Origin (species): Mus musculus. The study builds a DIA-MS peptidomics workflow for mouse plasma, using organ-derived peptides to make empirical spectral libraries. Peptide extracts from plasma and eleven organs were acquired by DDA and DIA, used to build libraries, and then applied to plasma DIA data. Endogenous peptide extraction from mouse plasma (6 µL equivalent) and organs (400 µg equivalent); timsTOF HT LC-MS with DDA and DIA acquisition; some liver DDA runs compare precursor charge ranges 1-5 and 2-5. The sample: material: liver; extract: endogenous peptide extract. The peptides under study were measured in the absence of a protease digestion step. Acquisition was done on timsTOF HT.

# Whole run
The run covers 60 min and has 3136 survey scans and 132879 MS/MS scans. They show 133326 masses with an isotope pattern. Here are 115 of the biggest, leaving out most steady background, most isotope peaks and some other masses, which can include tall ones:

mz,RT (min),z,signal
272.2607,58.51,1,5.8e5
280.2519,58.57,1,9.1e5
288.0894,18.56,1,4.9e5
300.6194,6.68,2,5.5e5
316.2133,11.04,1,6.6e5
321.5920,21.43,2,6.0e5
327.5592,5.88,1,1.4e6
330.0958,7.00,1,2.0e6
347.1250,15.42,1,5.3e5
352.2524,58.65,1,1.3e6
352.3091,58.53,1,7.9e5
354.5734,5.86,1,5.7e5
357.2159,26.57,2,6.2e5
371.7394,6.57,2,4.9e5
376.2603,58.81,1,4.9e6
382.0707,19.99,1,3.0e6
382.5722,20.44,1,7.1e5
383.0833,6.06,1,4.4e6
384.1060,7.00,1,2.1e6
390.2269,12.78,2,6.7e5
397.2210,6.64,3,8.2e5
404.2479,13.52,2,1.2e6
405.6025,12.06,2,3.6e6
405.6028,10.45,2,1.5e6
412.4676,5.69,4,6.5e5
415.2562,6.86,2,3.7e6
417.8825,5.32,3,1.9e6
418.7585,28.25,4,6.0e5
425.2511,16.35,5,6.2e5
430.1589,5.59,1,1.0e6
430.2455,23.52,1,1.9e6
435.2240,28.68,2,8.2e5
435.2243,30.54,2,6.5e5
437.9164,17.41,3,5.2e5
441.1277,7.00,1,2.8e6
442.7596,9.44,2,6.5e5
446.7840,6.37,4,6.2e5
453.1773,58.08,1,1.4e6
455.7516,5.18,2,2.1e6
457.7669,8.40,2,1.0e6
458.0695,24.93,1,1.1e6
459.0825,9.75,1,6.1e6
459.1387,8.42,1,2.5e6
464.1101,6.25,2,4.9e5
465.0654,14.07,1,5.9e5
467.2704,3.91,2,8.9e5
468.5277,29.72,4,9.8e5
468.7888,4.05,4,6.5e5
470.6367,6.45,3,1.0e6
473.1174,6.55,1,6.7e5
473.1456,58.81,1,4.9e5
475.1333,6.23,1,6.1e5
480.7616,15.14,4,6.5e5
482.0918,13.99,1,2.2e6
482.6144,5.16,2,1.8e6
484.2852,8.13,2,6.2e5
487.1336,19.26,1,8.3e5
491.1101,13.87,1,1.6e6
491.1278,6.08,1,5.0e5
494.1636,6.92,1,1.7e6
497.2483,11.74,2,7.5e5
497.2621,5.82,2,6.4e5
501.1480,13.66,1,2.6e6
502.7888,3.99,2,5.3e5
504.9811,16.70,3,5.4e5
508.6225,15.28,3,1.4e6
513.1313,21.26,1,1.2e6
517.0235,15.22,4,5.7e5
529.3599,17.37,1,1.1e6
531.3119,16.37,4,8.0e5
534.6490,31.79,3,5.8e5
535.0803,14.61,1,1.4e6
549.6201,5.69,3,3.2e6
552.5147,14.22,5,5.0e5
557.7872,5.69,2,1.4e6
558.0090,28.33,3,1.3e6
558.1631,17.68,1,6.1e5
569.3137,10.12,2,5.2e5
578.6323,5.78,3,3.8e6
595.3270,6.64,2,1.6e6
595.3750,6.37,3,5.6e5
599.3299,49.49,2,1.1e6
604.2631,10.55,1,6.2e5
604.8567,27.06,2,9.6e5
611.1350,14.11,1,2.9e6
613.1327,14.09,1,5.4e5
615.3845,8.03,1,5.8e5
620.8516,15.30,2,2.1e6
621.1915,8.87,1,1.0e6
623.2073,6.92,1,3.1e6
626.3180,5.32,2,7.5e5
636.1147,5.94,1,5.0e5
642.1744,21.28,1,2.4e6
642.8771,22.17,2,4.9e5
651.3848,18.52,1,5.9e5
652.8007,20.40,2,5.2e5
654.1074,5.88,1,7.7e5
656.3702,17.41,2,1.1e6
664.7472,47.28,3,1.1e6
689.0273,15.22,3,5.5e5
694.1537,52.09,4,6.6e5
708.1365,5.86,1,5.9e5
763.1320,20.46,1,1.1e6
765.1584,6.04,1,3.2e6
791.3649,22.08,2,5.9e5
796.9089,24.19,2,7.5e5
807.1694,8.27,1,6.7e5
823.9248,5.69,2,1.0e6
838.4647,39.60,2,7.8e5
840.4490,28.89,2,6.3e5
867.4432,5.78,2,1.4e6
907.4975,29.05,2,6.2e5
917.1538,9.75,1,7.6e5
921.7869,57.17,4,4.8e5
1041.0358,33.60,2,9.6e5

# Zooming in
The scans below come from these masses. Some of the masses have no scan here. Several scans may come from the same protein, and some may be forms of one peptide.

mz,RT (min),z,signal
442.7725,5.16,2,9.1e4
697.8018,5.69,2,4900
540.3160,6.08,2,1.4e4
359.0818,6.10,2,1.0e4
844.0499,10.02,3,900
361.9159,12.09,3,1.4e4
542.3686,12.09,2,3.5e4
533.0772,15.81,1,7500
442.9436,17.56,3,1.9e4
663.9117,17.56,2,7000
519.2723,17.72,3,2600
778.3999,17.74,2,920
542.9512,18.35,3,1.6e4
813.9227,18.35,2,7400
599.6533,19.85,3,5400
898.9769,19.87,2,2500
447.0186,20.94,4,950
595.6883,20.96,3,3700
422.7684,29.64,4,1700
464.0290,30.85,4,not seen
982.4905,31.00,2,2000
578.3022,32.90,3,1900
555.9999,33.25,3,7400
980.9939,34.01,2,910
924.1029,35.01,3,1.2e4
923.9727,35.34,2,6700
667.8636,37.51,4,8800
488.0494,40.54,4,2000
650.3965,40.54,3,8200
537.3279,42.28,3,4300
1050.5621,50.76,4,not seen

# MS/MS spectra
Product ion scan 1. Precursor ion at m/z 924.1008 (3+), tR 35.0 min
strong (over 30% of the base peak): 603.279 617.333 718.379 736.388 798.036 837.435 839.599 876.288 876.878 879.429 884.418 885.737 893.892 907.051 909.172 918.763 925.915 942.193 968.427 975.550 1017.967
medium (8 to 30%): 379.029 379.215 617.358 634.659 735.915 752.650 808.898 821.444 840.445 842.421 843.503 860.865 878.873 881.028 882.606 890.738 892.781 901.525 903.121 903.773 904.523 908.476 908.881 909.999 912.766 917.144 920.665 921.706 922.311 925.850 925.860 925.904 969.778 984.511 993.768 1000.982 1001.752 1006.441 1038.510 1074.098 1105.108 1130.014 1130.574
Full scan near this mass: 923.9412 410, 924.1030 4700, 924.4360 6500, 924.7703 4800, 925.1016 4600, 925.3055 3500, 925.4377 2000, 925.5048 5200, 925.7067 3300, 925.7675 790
Interpreted peaks:
736.39,y6
837.44,y7
984.51,y8
603.28,b5
879.43,b7
893.89,b15^2+
1017.97,b17^2+
718.38,y6-H2O
Suggested sequence: (ac)-M(ox)EGKVYIGGEDYEKEFTPKDYLT (60%)

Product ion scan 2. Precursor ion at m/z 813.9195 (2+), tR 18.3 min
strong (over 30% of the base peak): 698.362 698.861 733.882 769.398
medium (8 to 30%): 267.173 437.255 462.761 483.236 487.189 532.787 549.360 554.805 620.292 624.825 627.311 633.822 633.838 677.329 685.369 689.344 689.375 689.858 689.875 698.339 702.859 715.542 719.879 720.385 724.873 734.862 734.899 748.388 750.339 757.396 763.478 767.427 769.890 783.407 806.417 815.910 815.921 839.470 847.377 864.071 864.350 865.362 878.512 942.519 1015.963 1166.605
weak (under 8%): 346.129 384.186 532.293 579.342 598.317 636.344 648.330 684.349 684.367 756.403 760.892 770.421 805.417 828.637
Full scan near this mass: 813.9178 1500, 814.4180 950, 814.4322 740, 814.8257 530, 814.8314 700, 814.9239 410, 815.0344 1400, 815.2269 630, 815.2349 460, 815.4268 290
Interpreted peaks:
620.29,y7
864.35,y9
549.36,b5
763.48,b7
878.51,b8
554.81,b10^2+
633.84,b12^2+
698.36,b13^2+
733.88,b14^2+
769.40,b15^2+
624.83,b12-H2O^2+
689.34,b13-H2O^2+
689.86,b13-NH3^2+
724.87,b14-H2O^2+
760.89,b15-NH3^2+
805.42,parent-NH3^2+
698.86,b13^2+ 13C
Suggested sequence: HKAVLTIDETGTEAAA (99%)

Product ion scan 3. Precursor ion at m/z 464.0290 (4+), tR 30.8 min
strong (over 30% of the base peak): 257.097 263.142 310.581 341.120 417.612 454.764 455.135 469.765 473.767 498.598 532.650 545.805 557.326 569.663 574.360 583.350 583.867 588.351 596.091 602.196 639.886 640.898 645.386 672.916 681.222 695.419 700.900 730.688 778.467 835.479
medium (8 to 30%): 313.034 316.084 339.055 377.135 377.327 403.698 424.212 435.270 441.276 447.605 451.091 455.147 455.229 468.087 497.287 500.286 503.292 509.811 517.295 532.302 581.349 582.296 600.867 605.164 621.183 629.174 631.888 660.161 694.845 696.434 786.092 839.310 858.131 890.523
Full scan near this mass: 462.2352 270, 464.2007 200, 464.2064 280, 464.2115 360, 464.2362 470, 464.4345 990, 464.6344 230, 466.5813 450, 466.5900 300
Interpreted peaks:
263.14,y2
890.52,y7
509.81,y8^2+
583.35,y9^2+
639.89,y10^2+
696.43,y11^2+
835.48,b7
473.77,b8-NH3^2+
Suggested sequence: LANYILFKGKWKKPF (90%)

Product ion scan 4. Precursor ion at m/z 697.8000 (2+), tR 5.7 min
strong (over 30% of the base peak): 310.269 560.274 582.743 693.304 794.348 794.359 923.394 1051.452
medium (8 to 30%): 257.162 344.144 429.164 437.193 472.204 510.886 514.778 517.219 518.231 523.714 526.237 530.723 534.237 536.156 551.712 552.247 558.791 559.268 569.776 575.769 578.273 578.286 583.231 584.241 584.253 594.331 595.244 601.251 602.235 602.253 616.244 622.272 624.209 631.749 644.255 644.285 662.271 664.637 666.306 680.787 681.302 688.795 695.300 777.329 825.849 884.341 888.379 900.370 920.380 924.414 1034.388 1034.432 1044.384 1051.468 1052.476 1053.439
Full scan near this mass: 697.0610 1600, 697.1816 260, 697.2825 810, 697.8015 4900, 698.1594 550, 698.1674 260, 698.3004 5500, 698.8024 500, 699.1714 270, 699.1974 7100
Interpreted peaks:
578.27,y5
693.30,y6
794.35,y7
923.39,y8
1051.45,y9
526.24,y9^2+
575.77,y10^2+
344.14,b3
472.20,b4
601.25,b5
560.27,y5-H2O
777.33,y7-NH3
1034.43,y9-NH3
517.22,y9-H2O^2+
583.23,b5-H2O
900.37,b8-H2O
622.27,b11-H2O^2+
688.80,parent-H2O^2+
Suggested sequence: EDVQETDTSQKD (99%)

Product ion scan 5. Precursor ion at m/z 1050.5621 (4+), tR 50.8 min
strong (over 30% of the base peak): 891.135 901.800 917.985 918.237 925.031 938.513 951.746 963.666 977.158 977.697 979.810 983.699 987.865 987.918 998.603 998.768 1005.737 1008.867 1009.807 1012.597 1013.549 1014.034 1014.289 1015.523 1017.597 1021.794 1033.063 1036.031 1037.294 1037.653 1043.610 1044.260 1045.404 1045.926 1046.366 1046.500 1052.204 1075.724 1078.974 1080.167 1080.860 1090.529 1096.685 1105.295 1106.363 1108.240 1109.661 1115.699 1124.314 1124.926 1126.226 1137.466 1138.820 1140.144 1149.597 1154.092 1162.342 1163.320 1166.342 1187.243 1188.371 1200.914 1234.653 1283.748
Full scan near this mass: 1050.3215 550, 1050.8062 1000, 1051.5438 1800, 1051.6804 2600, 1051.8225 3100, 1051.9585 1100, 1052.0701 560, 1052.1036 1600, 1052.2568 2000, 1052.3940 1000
Interpreted peaks: -
Suggested sequence: unassigned

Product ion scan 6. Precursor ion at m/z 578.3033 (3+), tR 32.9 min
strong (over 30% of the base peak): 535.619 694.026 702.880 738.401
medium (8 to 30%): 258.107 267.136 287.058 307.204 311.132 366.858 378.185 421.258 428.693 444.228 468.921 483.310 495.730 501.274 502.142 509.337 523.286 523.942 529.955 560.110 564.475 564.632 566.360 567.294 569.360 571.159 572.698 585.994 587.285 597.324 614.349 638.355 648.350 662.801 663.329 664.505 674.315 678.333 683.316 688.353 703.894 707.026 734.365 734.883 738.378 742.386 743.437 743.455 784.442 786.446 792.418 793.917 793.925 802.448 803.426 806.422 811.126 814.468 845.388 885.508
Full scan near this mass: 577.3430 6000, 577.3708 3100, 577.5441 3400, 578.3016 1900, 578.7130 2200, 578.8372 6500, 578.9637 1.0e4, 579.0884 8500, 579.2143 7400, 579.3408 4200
Interpreted peaks:
792.42,y7
638.36,y11^2+
702.88,y12^2+
468.92,y12^3+
738.40,y13^2+
535.62,y14^3+
258.11,b2
793.92,y14-H2O^2+
311.13,b3-H2O
734.88,b13-H2O^2+
Suggested sequence: QEAELEKLKM(ox)AAKPM (40%) or QEAELEKLKMAAKPM(ox) (15%)

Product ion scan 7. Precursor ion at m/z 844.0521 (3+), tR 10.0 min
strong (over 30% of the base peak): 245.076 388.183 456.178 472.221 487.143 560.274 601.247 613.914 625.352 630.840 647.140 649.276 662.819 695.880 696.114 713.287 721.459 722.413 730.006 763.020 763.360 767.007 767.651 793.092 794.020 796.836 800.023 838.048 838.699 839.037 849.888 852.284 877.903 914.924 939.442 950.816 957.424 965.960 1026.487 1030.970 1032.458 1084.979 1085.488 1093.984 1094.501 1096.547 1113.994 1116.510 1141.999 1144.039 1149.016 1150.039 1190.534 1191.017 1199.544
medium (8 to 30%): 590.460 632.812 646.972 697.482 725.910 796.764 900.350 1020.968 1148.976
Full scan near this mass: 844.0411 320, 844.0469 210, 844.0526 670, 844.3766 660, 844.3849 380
Interpreted peaks:
939.44,y9
1026.49,y10
763.36,y14^2+
914.92,y17^2+
1093.98,y20^2+
245.08,b2
601.25,b5
1149.02,b21^2+
1199.54,b22^2+
1020.97,y19-H2O^2+
1084.98,y20-H2O^2+
1085.49,y20-NH3^2+
900.35,b8-H2O
1190.53,b22-H2O^2+
1191.02,b22-NH3^2+
838.05,parent-H2O^3+
Suggested sequence: EDVQETDTSQKDQSPASHEIATN (90%)

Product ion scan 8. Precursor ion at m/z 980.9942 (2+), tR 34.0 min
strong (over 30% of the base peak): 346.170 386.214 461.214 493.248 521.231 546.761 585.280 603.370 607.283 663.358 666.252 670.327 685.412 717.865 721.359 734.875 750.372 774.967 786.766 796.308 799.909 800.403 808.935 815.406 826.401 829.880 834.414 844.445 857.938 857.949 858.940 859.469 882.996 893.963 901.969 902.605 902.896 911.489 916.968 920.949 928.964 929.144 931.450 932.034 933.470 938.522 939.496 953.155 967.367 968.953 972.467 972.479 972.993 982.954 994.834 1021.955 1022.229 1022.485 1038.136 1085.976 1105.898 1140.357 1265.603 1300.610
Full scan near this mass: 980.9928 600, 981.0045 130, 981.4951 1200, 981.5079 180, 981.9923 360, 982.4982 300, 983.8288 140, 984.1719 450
Interpreted peaks:
346.17,y3
493.25,y4
663.36,y6
834.41,y8
1022.49,y10
826.40,b7
939.50,b8
734.88,b14^2+
857.94,b16^2+
799.91,b15-NH3^2+
972.48,parent-NH3^2+
Suggested sequence: RPDSELQLSTGNGLFVNN (90%)

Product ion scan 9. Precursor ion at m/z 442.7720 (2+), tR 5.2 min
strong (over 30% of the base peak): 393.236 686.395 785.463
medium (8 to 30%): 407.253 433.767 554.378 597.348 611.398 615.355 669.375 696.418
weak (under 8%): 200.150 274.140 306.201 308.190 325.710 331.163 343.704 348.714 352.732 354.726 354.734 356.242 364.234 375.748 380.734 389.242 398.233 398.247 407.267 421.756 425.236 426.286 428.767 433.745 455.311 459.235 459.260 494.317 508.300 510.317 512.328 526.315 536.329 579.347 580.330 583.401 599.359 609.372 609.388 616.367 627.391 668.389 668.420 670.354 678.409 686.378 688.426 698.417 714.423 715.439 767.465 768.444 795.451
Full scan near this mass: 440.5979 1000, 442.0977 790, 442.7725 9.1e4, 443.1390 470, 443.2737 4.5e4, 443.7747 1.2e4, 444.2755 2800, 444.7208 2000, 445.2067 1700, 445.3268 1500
Interpreted peaks:
274.14,y3
331.16,y4
459.26,y5
615.36,y6
686.40,y7
343.70,y7^2+
785.46,y8
393.24,y8^2+
426.29,b4
554.38,b5
611.40,b6
306.20,b6^2+
354.73,b7^2+
398.25,b8^2+
597.35,y6-H2O
668.39,y7-H2O
669.38,y7-NH3
767.47,y8-H2O
768.44,y8-NH3
389.24,b8-H2O^2+
583.40,a6
433.77,parent-H2O^2+
356.24,int(ARK)
455.31,int(VARK)
Suggested sequence: VVARKGPSA (99%)

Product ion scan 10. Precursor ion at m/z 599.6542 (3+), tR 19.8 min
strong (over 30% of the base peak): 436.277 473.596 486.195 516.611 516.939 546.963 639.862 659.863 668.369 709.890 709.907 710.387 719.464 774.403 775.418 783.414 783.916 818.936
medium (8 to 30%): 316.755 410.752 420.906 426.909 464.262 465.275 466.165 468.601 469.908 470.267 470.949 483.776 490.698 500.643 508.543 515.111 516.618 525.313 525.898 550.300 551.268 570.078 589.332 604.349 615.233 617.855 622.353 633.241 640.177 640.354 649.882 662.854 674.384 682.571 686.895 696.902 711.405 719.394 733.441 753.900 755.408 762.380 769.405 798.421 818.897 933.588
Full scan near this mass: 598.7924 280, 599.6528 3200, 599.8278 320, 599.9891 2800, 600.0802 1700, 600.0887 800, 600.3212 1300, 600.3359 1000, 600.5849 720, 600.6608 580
Relative to scan 2, the neutral mass is about 170.12 Da heavier. Shifted by that mass, divided by the ion's charge: scan 2's b5 to 719.46 (b7 here), b7 to 933.59 (b9 here), b10^2+ to 639.86 (b12^2+ here), b13^2+ to 783.41 (b15^2+ here), b14^2+ to 818.94 (b16^2+ here).
Interpreted peaks:
719.46,b7
410.75,b8^2+
933.59,b9
589.33,b11^2+
639.86,b12^2+
668.37,b13^2+
783.41,b15^2+
818.94,b16^2+
659.86,b13-NH3^2+
709.89,b14-H2O^2+
710.39,b14-NH3^2+
774.40,b15-H2O^2+
783.92,b15^2+ 13C
Suggested sequence: AVHKAVLTIDETGTEAAA (90%)

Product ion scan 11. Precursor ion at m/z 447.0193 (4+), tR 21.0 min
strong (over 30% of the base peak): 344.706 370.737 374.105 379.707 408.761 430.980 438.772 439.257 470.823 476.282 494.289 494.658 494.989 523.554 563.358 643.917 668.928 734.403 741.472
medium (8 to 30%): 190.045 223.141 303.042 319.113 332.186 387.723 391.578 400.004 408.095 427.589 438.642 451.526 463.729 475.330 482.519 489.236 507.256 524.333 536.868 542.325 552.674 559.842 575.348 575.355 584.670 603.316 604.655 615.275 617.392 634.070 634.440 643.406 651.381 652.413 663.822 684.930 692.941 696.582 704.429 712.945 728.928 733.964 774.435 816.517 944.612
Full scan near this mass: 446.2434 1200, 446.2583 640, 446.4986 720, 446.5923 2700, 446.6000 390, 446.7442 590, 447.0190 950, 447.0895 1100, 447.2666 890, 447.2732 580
Interpreted peaks:
575.35,y5
816.52,y7
408.76,y7^2+
944.61,y8
536.87,y9^2+
643.41,y11^2+
692.94,y12^2+
741.47,y13^2+
494.66,y13^3+
552.67,y15^3+
Suggested sequence: (ac)-SSSPVNVKKLKVSELK (90%)

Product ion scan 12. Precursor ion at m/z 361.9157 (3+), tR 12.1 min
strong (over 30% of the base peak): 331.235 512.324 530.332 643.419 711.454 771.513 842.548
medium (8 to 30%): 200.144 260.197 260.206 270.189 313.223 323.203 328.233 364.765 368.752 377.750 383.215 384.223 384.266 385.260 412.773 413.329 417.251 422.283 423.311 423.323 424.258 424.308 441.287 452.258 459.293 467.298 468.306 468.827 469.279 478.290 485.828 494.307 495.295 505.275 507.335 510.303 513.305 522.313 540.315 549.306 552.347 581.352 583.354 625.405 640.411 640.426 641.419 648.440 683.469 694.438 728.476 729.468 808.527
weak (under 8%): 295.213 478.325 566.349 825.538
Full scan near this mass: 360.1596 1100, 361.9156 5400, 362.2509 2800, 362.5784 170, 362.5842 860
Interpreted peaks:
260.20,y2
331.24,y3
459.29,y4
530.33,y5
643.42,y6
771.51,y7
842.55,y8
485.83,y9^2+
313.22,b3
412.77,b8^2+
513.31,y5-NH3
377.75,y7-NH3^2+
295.21,b3-H2O
423.31,b4-H2O
468.31,b9-NH3^2+
328.23,int(KAK)
384.22,int(LAQA)
Suggested sequence: LKAKLAQAKL (99%)

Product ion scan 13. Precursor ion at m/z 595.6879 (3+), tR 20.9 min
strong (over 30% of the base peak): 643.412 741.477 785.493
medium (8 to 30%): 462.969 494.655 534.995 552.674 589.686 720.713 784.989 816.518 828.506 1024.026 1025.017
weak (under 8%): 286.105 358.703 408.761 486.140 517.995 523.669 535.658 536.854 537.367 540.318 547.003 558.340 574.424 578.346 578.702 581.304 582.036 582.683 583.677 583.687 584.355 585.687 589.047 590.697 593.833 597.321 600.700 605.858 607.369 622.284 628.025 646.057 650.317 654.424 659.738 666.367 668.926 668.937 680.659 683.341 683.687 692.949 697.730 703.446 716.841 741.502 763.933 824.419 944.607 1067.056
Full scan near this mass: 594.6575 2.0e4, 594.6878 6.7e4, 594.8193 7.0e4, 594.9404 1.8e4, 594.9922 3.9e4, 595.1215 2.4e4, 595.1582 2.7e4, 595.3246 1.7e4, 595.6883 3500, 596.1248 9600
The same neutral mass as scan 11, at another charge and at about the same time. The peaks in common include that scan's y7, y7^2+, y8, y9^2+, y11^2+, y12^2+, y13^2+ and y15^3+.
Interpreted peaks:
703.45,y6
816.52,y7
408.76,y7^2+
944.61,y8
536.85,y9^2+
643.41,y11^2+
692.95,y12^2+
741.48,y13^2+
784.99,y14^2+
828.51,y15^2+
552.67,y15^3+
605.86,b11^2+
286.11,b3-H2O
824.42,b8-NH3
589.69,parent-H2O^3+
Suggested sequence: (ac)-SSSPVNVKKLKVSELK (99%)

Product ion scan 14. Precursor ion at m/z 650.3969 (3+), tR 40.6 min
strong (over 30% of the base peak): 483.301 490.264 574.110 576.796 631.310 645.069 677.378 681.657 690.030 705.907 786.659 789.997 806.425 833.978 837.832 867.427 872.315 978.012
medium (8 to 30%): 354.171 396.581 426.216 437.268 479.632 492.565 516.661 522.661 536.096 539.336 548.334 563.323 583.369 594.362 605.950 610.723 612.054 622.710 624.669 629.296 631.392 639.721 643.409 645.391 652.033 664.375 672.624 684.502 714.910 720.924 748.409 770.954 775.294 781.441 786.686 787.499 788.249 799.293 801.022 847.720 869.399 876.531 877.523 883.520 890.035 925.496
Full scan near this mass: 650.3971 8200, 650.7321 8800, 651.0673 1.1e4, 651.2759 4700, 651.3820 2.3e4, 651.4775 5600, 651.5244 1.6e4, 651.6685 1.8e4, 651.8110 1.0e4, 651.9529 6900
Interpreted peaks:
563.32,y4
664.38,y5
876.53,y7
720.92,y13^2+
890.04,y16^2+
437.27,b9^2+
643.41,b13^2+
Suggested sequence: GLLKPGGHLVTLVTLRFQ (90%)

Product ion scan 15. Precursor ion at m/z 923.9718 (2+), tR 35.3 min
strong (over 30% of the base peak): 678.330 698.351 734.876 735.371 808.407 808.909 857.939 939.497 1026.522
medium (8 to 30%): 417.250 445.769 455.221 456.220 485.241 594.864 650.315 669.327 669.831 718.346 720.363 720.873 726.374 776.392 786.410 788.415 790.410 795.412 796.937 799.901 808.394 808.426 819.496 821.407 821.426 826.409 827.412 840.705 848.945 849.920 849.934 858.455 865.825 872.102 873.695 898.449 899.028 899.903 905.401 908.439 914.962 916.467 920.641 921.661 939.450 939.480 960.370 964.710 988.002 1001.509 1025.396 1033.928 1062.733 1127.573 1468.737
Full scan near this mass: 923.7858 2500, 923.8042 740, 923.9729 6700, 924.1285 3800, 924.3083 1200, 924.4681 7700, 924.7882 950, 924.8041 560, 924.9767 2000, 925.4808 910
Relative to scan 8, the neutral mass is about 114.04 Da lighter. The peaks in common include scan 8's b7, b8, b14^2+ and b16^2+. Moved by the same mass: that scan's y8 to 720.36 (y7 here), y10 to 908.44 (y9 here).
Interpreted peaks:
720.36,y7
821.41,y8
908.44,y9
456.22,b4
698.35,b6
826.41,b7
939.50,b8
1026.52,b9
1127.57,b10
678.33,b13^2+
1468.74,b14
734.88,b14^2+
808.41,b15^2+
857.94,b16^2+
808.39,b7-H2O
669.33,b13-H2O^2+
669.83,b13-NH3^2+
726.37,b14-NH3^2+
799.90,b15-NH3^2+
848.95,b16-H2O^2+
914.96,parent-H2O^2+
417.25,int(GLFV)
735.37,b14^2+ 13C
808.91,b15^2+ 13C
Suggested sequence: RPDSELQLSTGNGLFVN (99%)

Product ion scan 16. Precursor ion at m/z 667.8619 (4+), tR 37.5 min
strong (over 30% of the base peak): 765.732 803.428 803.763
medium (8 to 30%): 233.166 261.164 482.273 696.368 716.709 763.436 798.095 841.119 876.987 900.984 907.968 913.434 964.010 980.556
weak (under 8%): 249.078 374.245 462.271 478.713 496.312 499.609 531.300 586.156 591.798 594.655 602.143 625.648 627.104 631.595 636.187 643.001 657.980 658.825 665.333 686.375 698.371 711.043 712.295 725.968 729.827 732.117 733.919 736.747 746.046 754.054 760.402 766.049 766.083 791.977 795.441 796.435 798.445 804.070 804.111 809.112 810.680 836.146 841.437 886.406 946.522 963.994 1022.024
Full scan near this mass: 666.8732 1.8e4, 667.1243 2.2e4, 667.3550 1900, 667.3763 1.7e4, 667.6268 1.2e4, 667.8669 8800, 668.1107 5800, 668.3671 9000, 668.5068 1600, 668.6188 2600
Interpreted peaks:
482.27,y4
696.37,y6
795.44,y7
462.27,y8^2+
980.56,y9
876.99,y16^2+
716.71,y19^3+
765.73,y20^3+
803.43,y21^3+
841.12,y22^3+
261.16,b2
374.25,b3
665.33,b11^2+
841.44,b22^3+
233.17,a2
803.76,y21^3+ 13C
Suggested sequence: FIIFEEHTQSPIFVGKVVDPTHK (99%)

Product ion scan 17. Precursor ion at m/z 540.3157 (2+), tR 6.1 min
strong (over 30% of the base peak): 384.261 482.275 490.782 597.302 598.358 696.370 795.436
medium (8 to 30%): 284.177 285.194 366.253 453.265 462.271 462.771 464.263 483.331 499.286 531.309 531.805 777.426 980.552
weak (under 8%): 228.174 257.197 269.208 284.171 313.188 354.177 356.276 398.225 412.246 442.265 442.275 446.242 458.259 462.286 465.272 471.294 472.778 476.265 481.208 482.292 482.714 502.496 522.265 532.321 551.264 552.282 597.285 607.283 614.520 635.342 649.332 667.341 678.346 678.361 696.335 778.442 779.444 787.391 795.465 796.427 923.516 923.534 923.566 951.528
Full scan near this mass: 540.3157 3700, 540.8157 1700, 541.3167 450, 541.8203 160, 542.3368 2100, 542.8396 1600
Relative to scan 16, the neutral mass is about 1588.80 Da lighter. Shared peaks include that scan's y4, y6, y7, y8^2+ and y9.
Interpreted peaks:
284.17,y2
482.28,y4
597.30,y5
696.37,y6
795.44,y7
398.23,y7^2+
923.53,y8
462.27,y8^2+
980.55,y9
490.78,y9^2+
285.19,b3
384.26,b4
483.33,b5
598.36,b6
464.26,y4-H2O
678.36,y6-H2O
777.43,y7-H2O
453.27,y8-H2O^2+
366.25,b4-H2O
778.44,b8-H2O
458.26,b9-H2O^2+
257.20,a3
531.31,parent-H2O^2+
531.81,parent-NH3^2+
228.17,int(KV)
442.27,int(KVVD)
462.77,y8^2+ 13C
Suggested sequence: VGKVVDPTHK (99%)

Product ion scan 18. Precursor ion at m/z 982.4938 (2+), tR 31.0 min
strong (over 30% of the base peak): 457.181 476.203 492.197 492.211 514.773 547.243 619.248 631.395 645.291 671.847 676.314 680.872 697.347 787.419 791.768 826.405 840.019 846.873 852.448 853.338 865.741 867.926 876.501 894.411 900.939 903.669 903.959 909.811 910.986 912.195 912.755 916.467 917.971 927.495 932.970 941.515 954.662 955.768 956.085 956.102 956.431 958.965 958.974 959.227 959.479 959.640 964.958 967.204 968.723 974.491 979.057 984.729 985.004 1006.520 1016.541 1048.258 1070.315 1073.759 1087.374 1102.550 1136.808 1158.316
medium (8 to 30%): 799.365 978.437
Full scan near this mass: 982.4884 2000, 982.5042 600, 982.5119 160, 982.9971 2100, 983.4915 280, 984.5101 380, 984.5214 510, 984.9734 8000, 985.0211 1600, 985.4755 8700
Interpreted peaks:
492.20,y4
631.40,b5
1102.55,b10
787.42,b15^2+
916.47,b17^2+
671.85,b13-NH3^2+
Suggested sequence: ITRIFNNGADLSGITEEN (90%)

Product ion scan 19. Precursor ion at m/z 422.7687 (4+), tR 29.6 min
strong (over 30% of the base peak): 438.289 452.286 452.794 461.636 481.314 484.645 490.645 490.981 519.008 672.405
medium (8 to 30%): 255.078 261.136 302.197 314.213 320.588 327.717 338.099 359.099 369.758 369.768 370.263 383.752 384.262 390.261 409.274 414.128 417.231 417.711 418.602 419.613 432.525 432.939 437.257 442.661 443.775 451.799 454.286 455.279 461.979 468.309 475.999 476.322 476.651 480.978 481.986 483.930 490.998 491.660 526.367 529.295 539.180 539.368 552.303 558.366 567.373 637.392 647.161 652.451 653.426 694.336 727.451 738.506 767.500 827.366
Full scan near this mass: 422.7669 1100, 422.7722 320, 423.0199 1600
Interpreted peaks:
672.41,y6
653.43,b5
383.75,b6^2+
452.29,b7^2+
461.64,b11^3+
490.65,b12^3+
409.27,b3-NH3
443.78,b7-NH3^2+
490.98,b12^3+ 13C
Suggested sequence: RRLVQIHIPRLSIS (90%)

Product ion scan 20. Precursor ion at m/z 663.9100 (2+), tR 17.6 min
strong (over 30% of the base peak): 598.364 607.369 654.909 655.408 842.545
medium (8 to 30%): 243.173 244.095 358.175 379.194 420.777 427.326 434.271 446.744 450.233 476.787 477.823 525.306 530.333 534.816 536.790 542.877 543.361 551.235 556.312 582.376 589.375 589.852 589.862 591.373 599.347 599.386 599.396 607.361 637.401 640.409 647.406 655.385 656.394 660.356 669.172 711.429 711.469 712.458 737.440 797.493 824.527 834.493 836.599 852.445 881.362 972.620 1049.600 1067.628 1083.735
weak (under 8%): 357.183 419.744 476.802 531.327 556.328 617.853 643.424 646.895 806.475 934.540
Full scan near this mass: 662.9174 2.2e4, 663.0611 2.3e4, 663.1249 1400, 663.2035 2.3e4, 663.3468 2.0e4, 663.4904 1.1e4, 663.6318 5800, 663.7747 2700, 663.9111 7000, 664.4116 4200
Compared with scan 12, the neutral mass is about 243.08 Da heavier. The peaks in common include scan 12's y5, y6 and y8. Moved by the same mass: scan 12's b3 to 556.31 (b5 here).
Interpreted peaks:
530.33,y5
643.42,y6
842.55,y8
1083.74,y10
599.39,y11^2+
244.10,b2
357.18,b3
556.31,b5
797.49,b7
1067.63,b10
598.36,b11^2+
243.17,y2-NH3
525.31,b10-H2O^2+
589.85,b11-NH3^2+
654.91,parent-H2O^2+
655.41,parent-NH3^2+
Suggested sequence: ENLKAKLAQAKL (99%)

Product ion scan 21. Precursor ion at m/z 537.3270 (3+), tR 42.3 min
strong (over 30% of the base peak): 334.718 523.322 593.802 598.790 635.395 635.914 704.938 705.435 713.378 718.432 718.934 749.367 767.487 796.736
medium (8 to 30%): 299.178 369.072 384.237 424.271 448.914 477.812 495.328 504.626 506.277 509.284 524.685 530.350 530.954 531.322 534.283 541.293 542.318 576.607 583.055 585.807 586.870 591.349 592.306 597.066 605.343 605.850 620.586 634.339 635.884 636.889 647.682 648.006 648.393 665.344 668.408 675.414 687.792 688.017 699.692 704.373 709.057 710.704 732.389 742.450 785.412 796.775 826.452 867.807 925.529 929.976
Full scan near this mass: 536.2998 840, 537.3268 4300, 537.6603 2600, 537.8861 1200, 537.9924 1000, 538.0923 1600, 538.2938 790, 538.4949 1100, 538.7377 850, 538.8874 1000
Interpreted peaks:
477.81,y8^2+
586.87,y10^2+
635.40,y11^2+
509.28,b5
713.38,b7
826.45,b8
925.53,b9
605.34,b11^2+
718.43,b13^2+
668.41,y5-NH3
334.72,y5-NH3^2+
767.49,y6-NH3
704.94,y12-NH3^2+
531.32,parent-H2O^3+
384.24,int(VRQ)
605.85,b11^2+ 13C
705.44,y12-NH3^2+ 13C
718.93,b13^2+ 13C
Suggested sequence: (ac)-AARPAFGIVRQLLR (99%)

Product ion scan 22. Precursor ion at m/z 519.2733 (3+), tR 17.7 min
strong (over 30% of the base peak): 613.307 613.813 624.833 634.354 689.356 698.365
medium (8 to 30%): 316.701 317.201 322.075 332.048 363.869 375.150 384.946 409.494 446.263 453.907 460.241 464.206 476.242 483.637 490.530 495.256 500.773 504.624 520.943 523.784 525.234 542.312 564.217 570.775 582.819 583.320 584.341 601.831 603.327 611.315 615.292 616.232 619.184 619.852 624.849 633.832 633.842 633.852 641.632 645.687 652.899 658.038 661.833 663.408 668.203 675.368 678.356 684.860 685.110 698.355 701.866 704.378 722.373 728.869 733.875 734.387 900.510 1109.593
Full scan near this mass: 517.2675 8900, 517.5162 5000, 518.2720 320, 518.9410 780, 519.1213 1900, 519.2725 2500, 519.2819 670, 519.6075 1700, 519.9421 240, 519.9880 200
Against scan 2, the neutral mass is about 71.03 Da lighter. Recurring here: that scan's b12^2+, b13^2+ and b14^2+.
Interpreted peaks:
583.32,b11^2+
633.84,b12^2+
698.36,b13^2+
733.88,b14^2+
316.70,b6-H2O^2+
624.83,b12-H2O^2+
689.36,b13-H2O^2+
Suggested sequence: HKAVLTIDETGTEAA (90%)

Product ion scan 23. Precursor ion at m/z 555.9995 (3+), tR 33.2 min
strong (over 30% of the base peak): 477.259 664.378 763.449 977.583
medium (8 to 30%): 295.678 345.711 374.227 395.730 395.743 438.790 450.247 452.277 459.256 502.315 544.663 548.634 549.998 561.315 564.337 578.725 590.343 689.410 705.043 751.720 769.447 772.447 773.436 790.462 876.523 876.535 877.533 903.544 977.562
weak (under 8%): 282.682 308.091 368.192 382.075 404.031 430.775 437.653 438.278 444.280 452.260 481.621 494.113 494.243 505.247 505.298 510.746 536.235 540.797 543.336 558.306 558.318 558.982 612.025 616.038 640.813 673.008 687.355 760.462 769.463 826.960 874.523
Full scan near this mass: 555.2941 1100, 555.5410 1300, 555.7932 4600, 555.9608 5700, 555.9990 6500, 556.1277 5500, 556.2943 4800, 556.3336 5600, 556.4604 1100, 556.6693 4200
Relative to scan 14, this peptide measures about 283.19 Da lighter. Recurring here: that scan's y5 and y7. Shifted by that mass, divided by the ion's charge: that scan's b9^2+ to 295.68 (b6^2+ here).
Interpreted peaks:
450.25,y3
664.38,y5
763.45,y6
876.54,y7
977.58,y8
769.45,y14^2+
477.26,b5
590.34,b6
295.68,b6^2+
689.41,b7
790.46,b8
395.73,b8^2+
903.54,b9
452.28,b9^2+
760.46,b14^2+
772.45,b8-H2O
773.44,b8-NH3
550.00,parent-H2O^3+
561.32,int(PGGHLV)
Suggested sequence: KPGGHLVTLVTLRFQ (99%)

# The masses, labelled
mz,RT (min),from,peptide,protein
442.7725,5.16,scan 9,VVARKGPSA,Inmt
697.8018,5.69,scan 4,EDVQETDTSQKD,Serpina1b (or a close relative)
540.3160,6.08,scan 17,VGKVVDPTHK,Serpina1b (or a close relative)
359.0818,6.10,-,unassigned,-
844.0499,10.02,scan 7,EDVQETDTSQKDQSPASHEIATN,Serpina1b (or a close relative)
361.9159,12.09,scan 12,LKAKLAQAKL,Idh1
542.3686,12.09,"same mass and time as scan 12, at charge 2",LKAKLAQAKL,Idh1
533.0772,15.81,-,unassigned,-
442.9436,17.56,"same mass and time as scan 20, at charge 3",ENLKAKLAQAKL,Idh1
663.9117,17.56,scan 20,ENLKAKLAQAKL,Idh1
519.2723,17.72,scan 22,HKAVLTIDETGTEAA,Serpina1b (or a close relative)
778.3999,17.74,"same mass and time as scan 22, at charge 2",HKAVLTIDETGTEAA,Serpina1b (or a close relative)
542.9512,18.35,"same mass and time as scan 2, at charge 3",HKAVLTIDETGTEAAA,Serpina1b (or a close relative)
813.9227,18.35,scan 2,HKAVLTIDETGTEAAA,Serpina1b (or a close relative)
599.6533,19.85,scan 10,AVHKAVLTIDETGTEAAA,Serpina1b (or a close relative)
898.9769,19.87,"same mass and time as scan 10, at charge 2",AVHKAVLTIDETGTEAAA,Serpina1b (or a close relative)
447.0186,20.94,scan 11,(ac)-SSSPVNVKKLKVSELK,Hnrnpu
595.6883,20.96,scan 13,(ac)-SSSPVNVKKLKVSELK,Hnrnpu
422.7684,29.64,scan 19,RRLVQIHIPRLSIS,Serpina1b
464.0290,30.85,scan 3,LANYILFKGKWKKPF,Serpina1b (or a close relative)
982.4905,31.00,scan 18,ITRIFNNGADLSGITEEN,Serpina1b (or a close relative)
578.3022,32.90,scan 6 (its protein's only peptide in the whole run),QEAELEKLKM(ox)AAKPM (only a guess),"Msx2 (or a close relative), if the peptide is right (rests on one peptide)"
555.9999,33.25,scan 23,KPGGHLVTLVTLRFQ,Inmt
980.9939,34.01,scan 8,RPDSELQLSTGNGLFVNN,Serpina1b (or a close relative)
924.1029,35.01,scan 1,(ac)-M(ox)EGKVYIGGEDYEKEFTPKDYLT (uncertain),"Inmt, if the peptide is right"
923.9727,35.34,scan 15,RPDSELQLSTGNGLFVN,Serpina1b (or a close relative)
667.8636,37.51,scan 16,FIIFEEHTQSPIFVGKVVDPTHK,Serpina1b (or a close relative)
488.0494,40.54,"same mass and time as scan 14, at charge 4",GLLKPGGHLVTLVTLRFQ,Inmt
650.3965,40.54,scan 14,GLLKPGGHLVTLVTLRFQ,Inmt
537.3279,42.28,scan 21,(ac)-AARPAFGIVRQLLR,Mocs1
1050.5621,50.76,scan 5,unassigned,-

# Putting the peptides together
- Scans 2, 3, 4, 7, 8, 10, 15, 16, 17, 18, 19 and 22: 12 peptides of Alpha-1-antitrypsin 1-2 (Serpina1b, P22599). These scans cover residues 25-47, 123-140, 202-216, 299-312, 326-343, 351-368 and 391-413 of its 413 residues. 11 of the peptides could also come from a close relative.
- Scans 9, 14 and 23: 3 peptides of Indolethylamine N-methyltransferase (Inmt, P40936). These scans cover residues 186-203 and 256-264 of its 264 residues. Scan 1 may belong here too.
- Scans 12 and 20: 2 peptides of Isocitrate dehydrogenase [NADP] cytoplasmic (Idh1, O88844). These scans cover residues 403-414 of its 414 residues.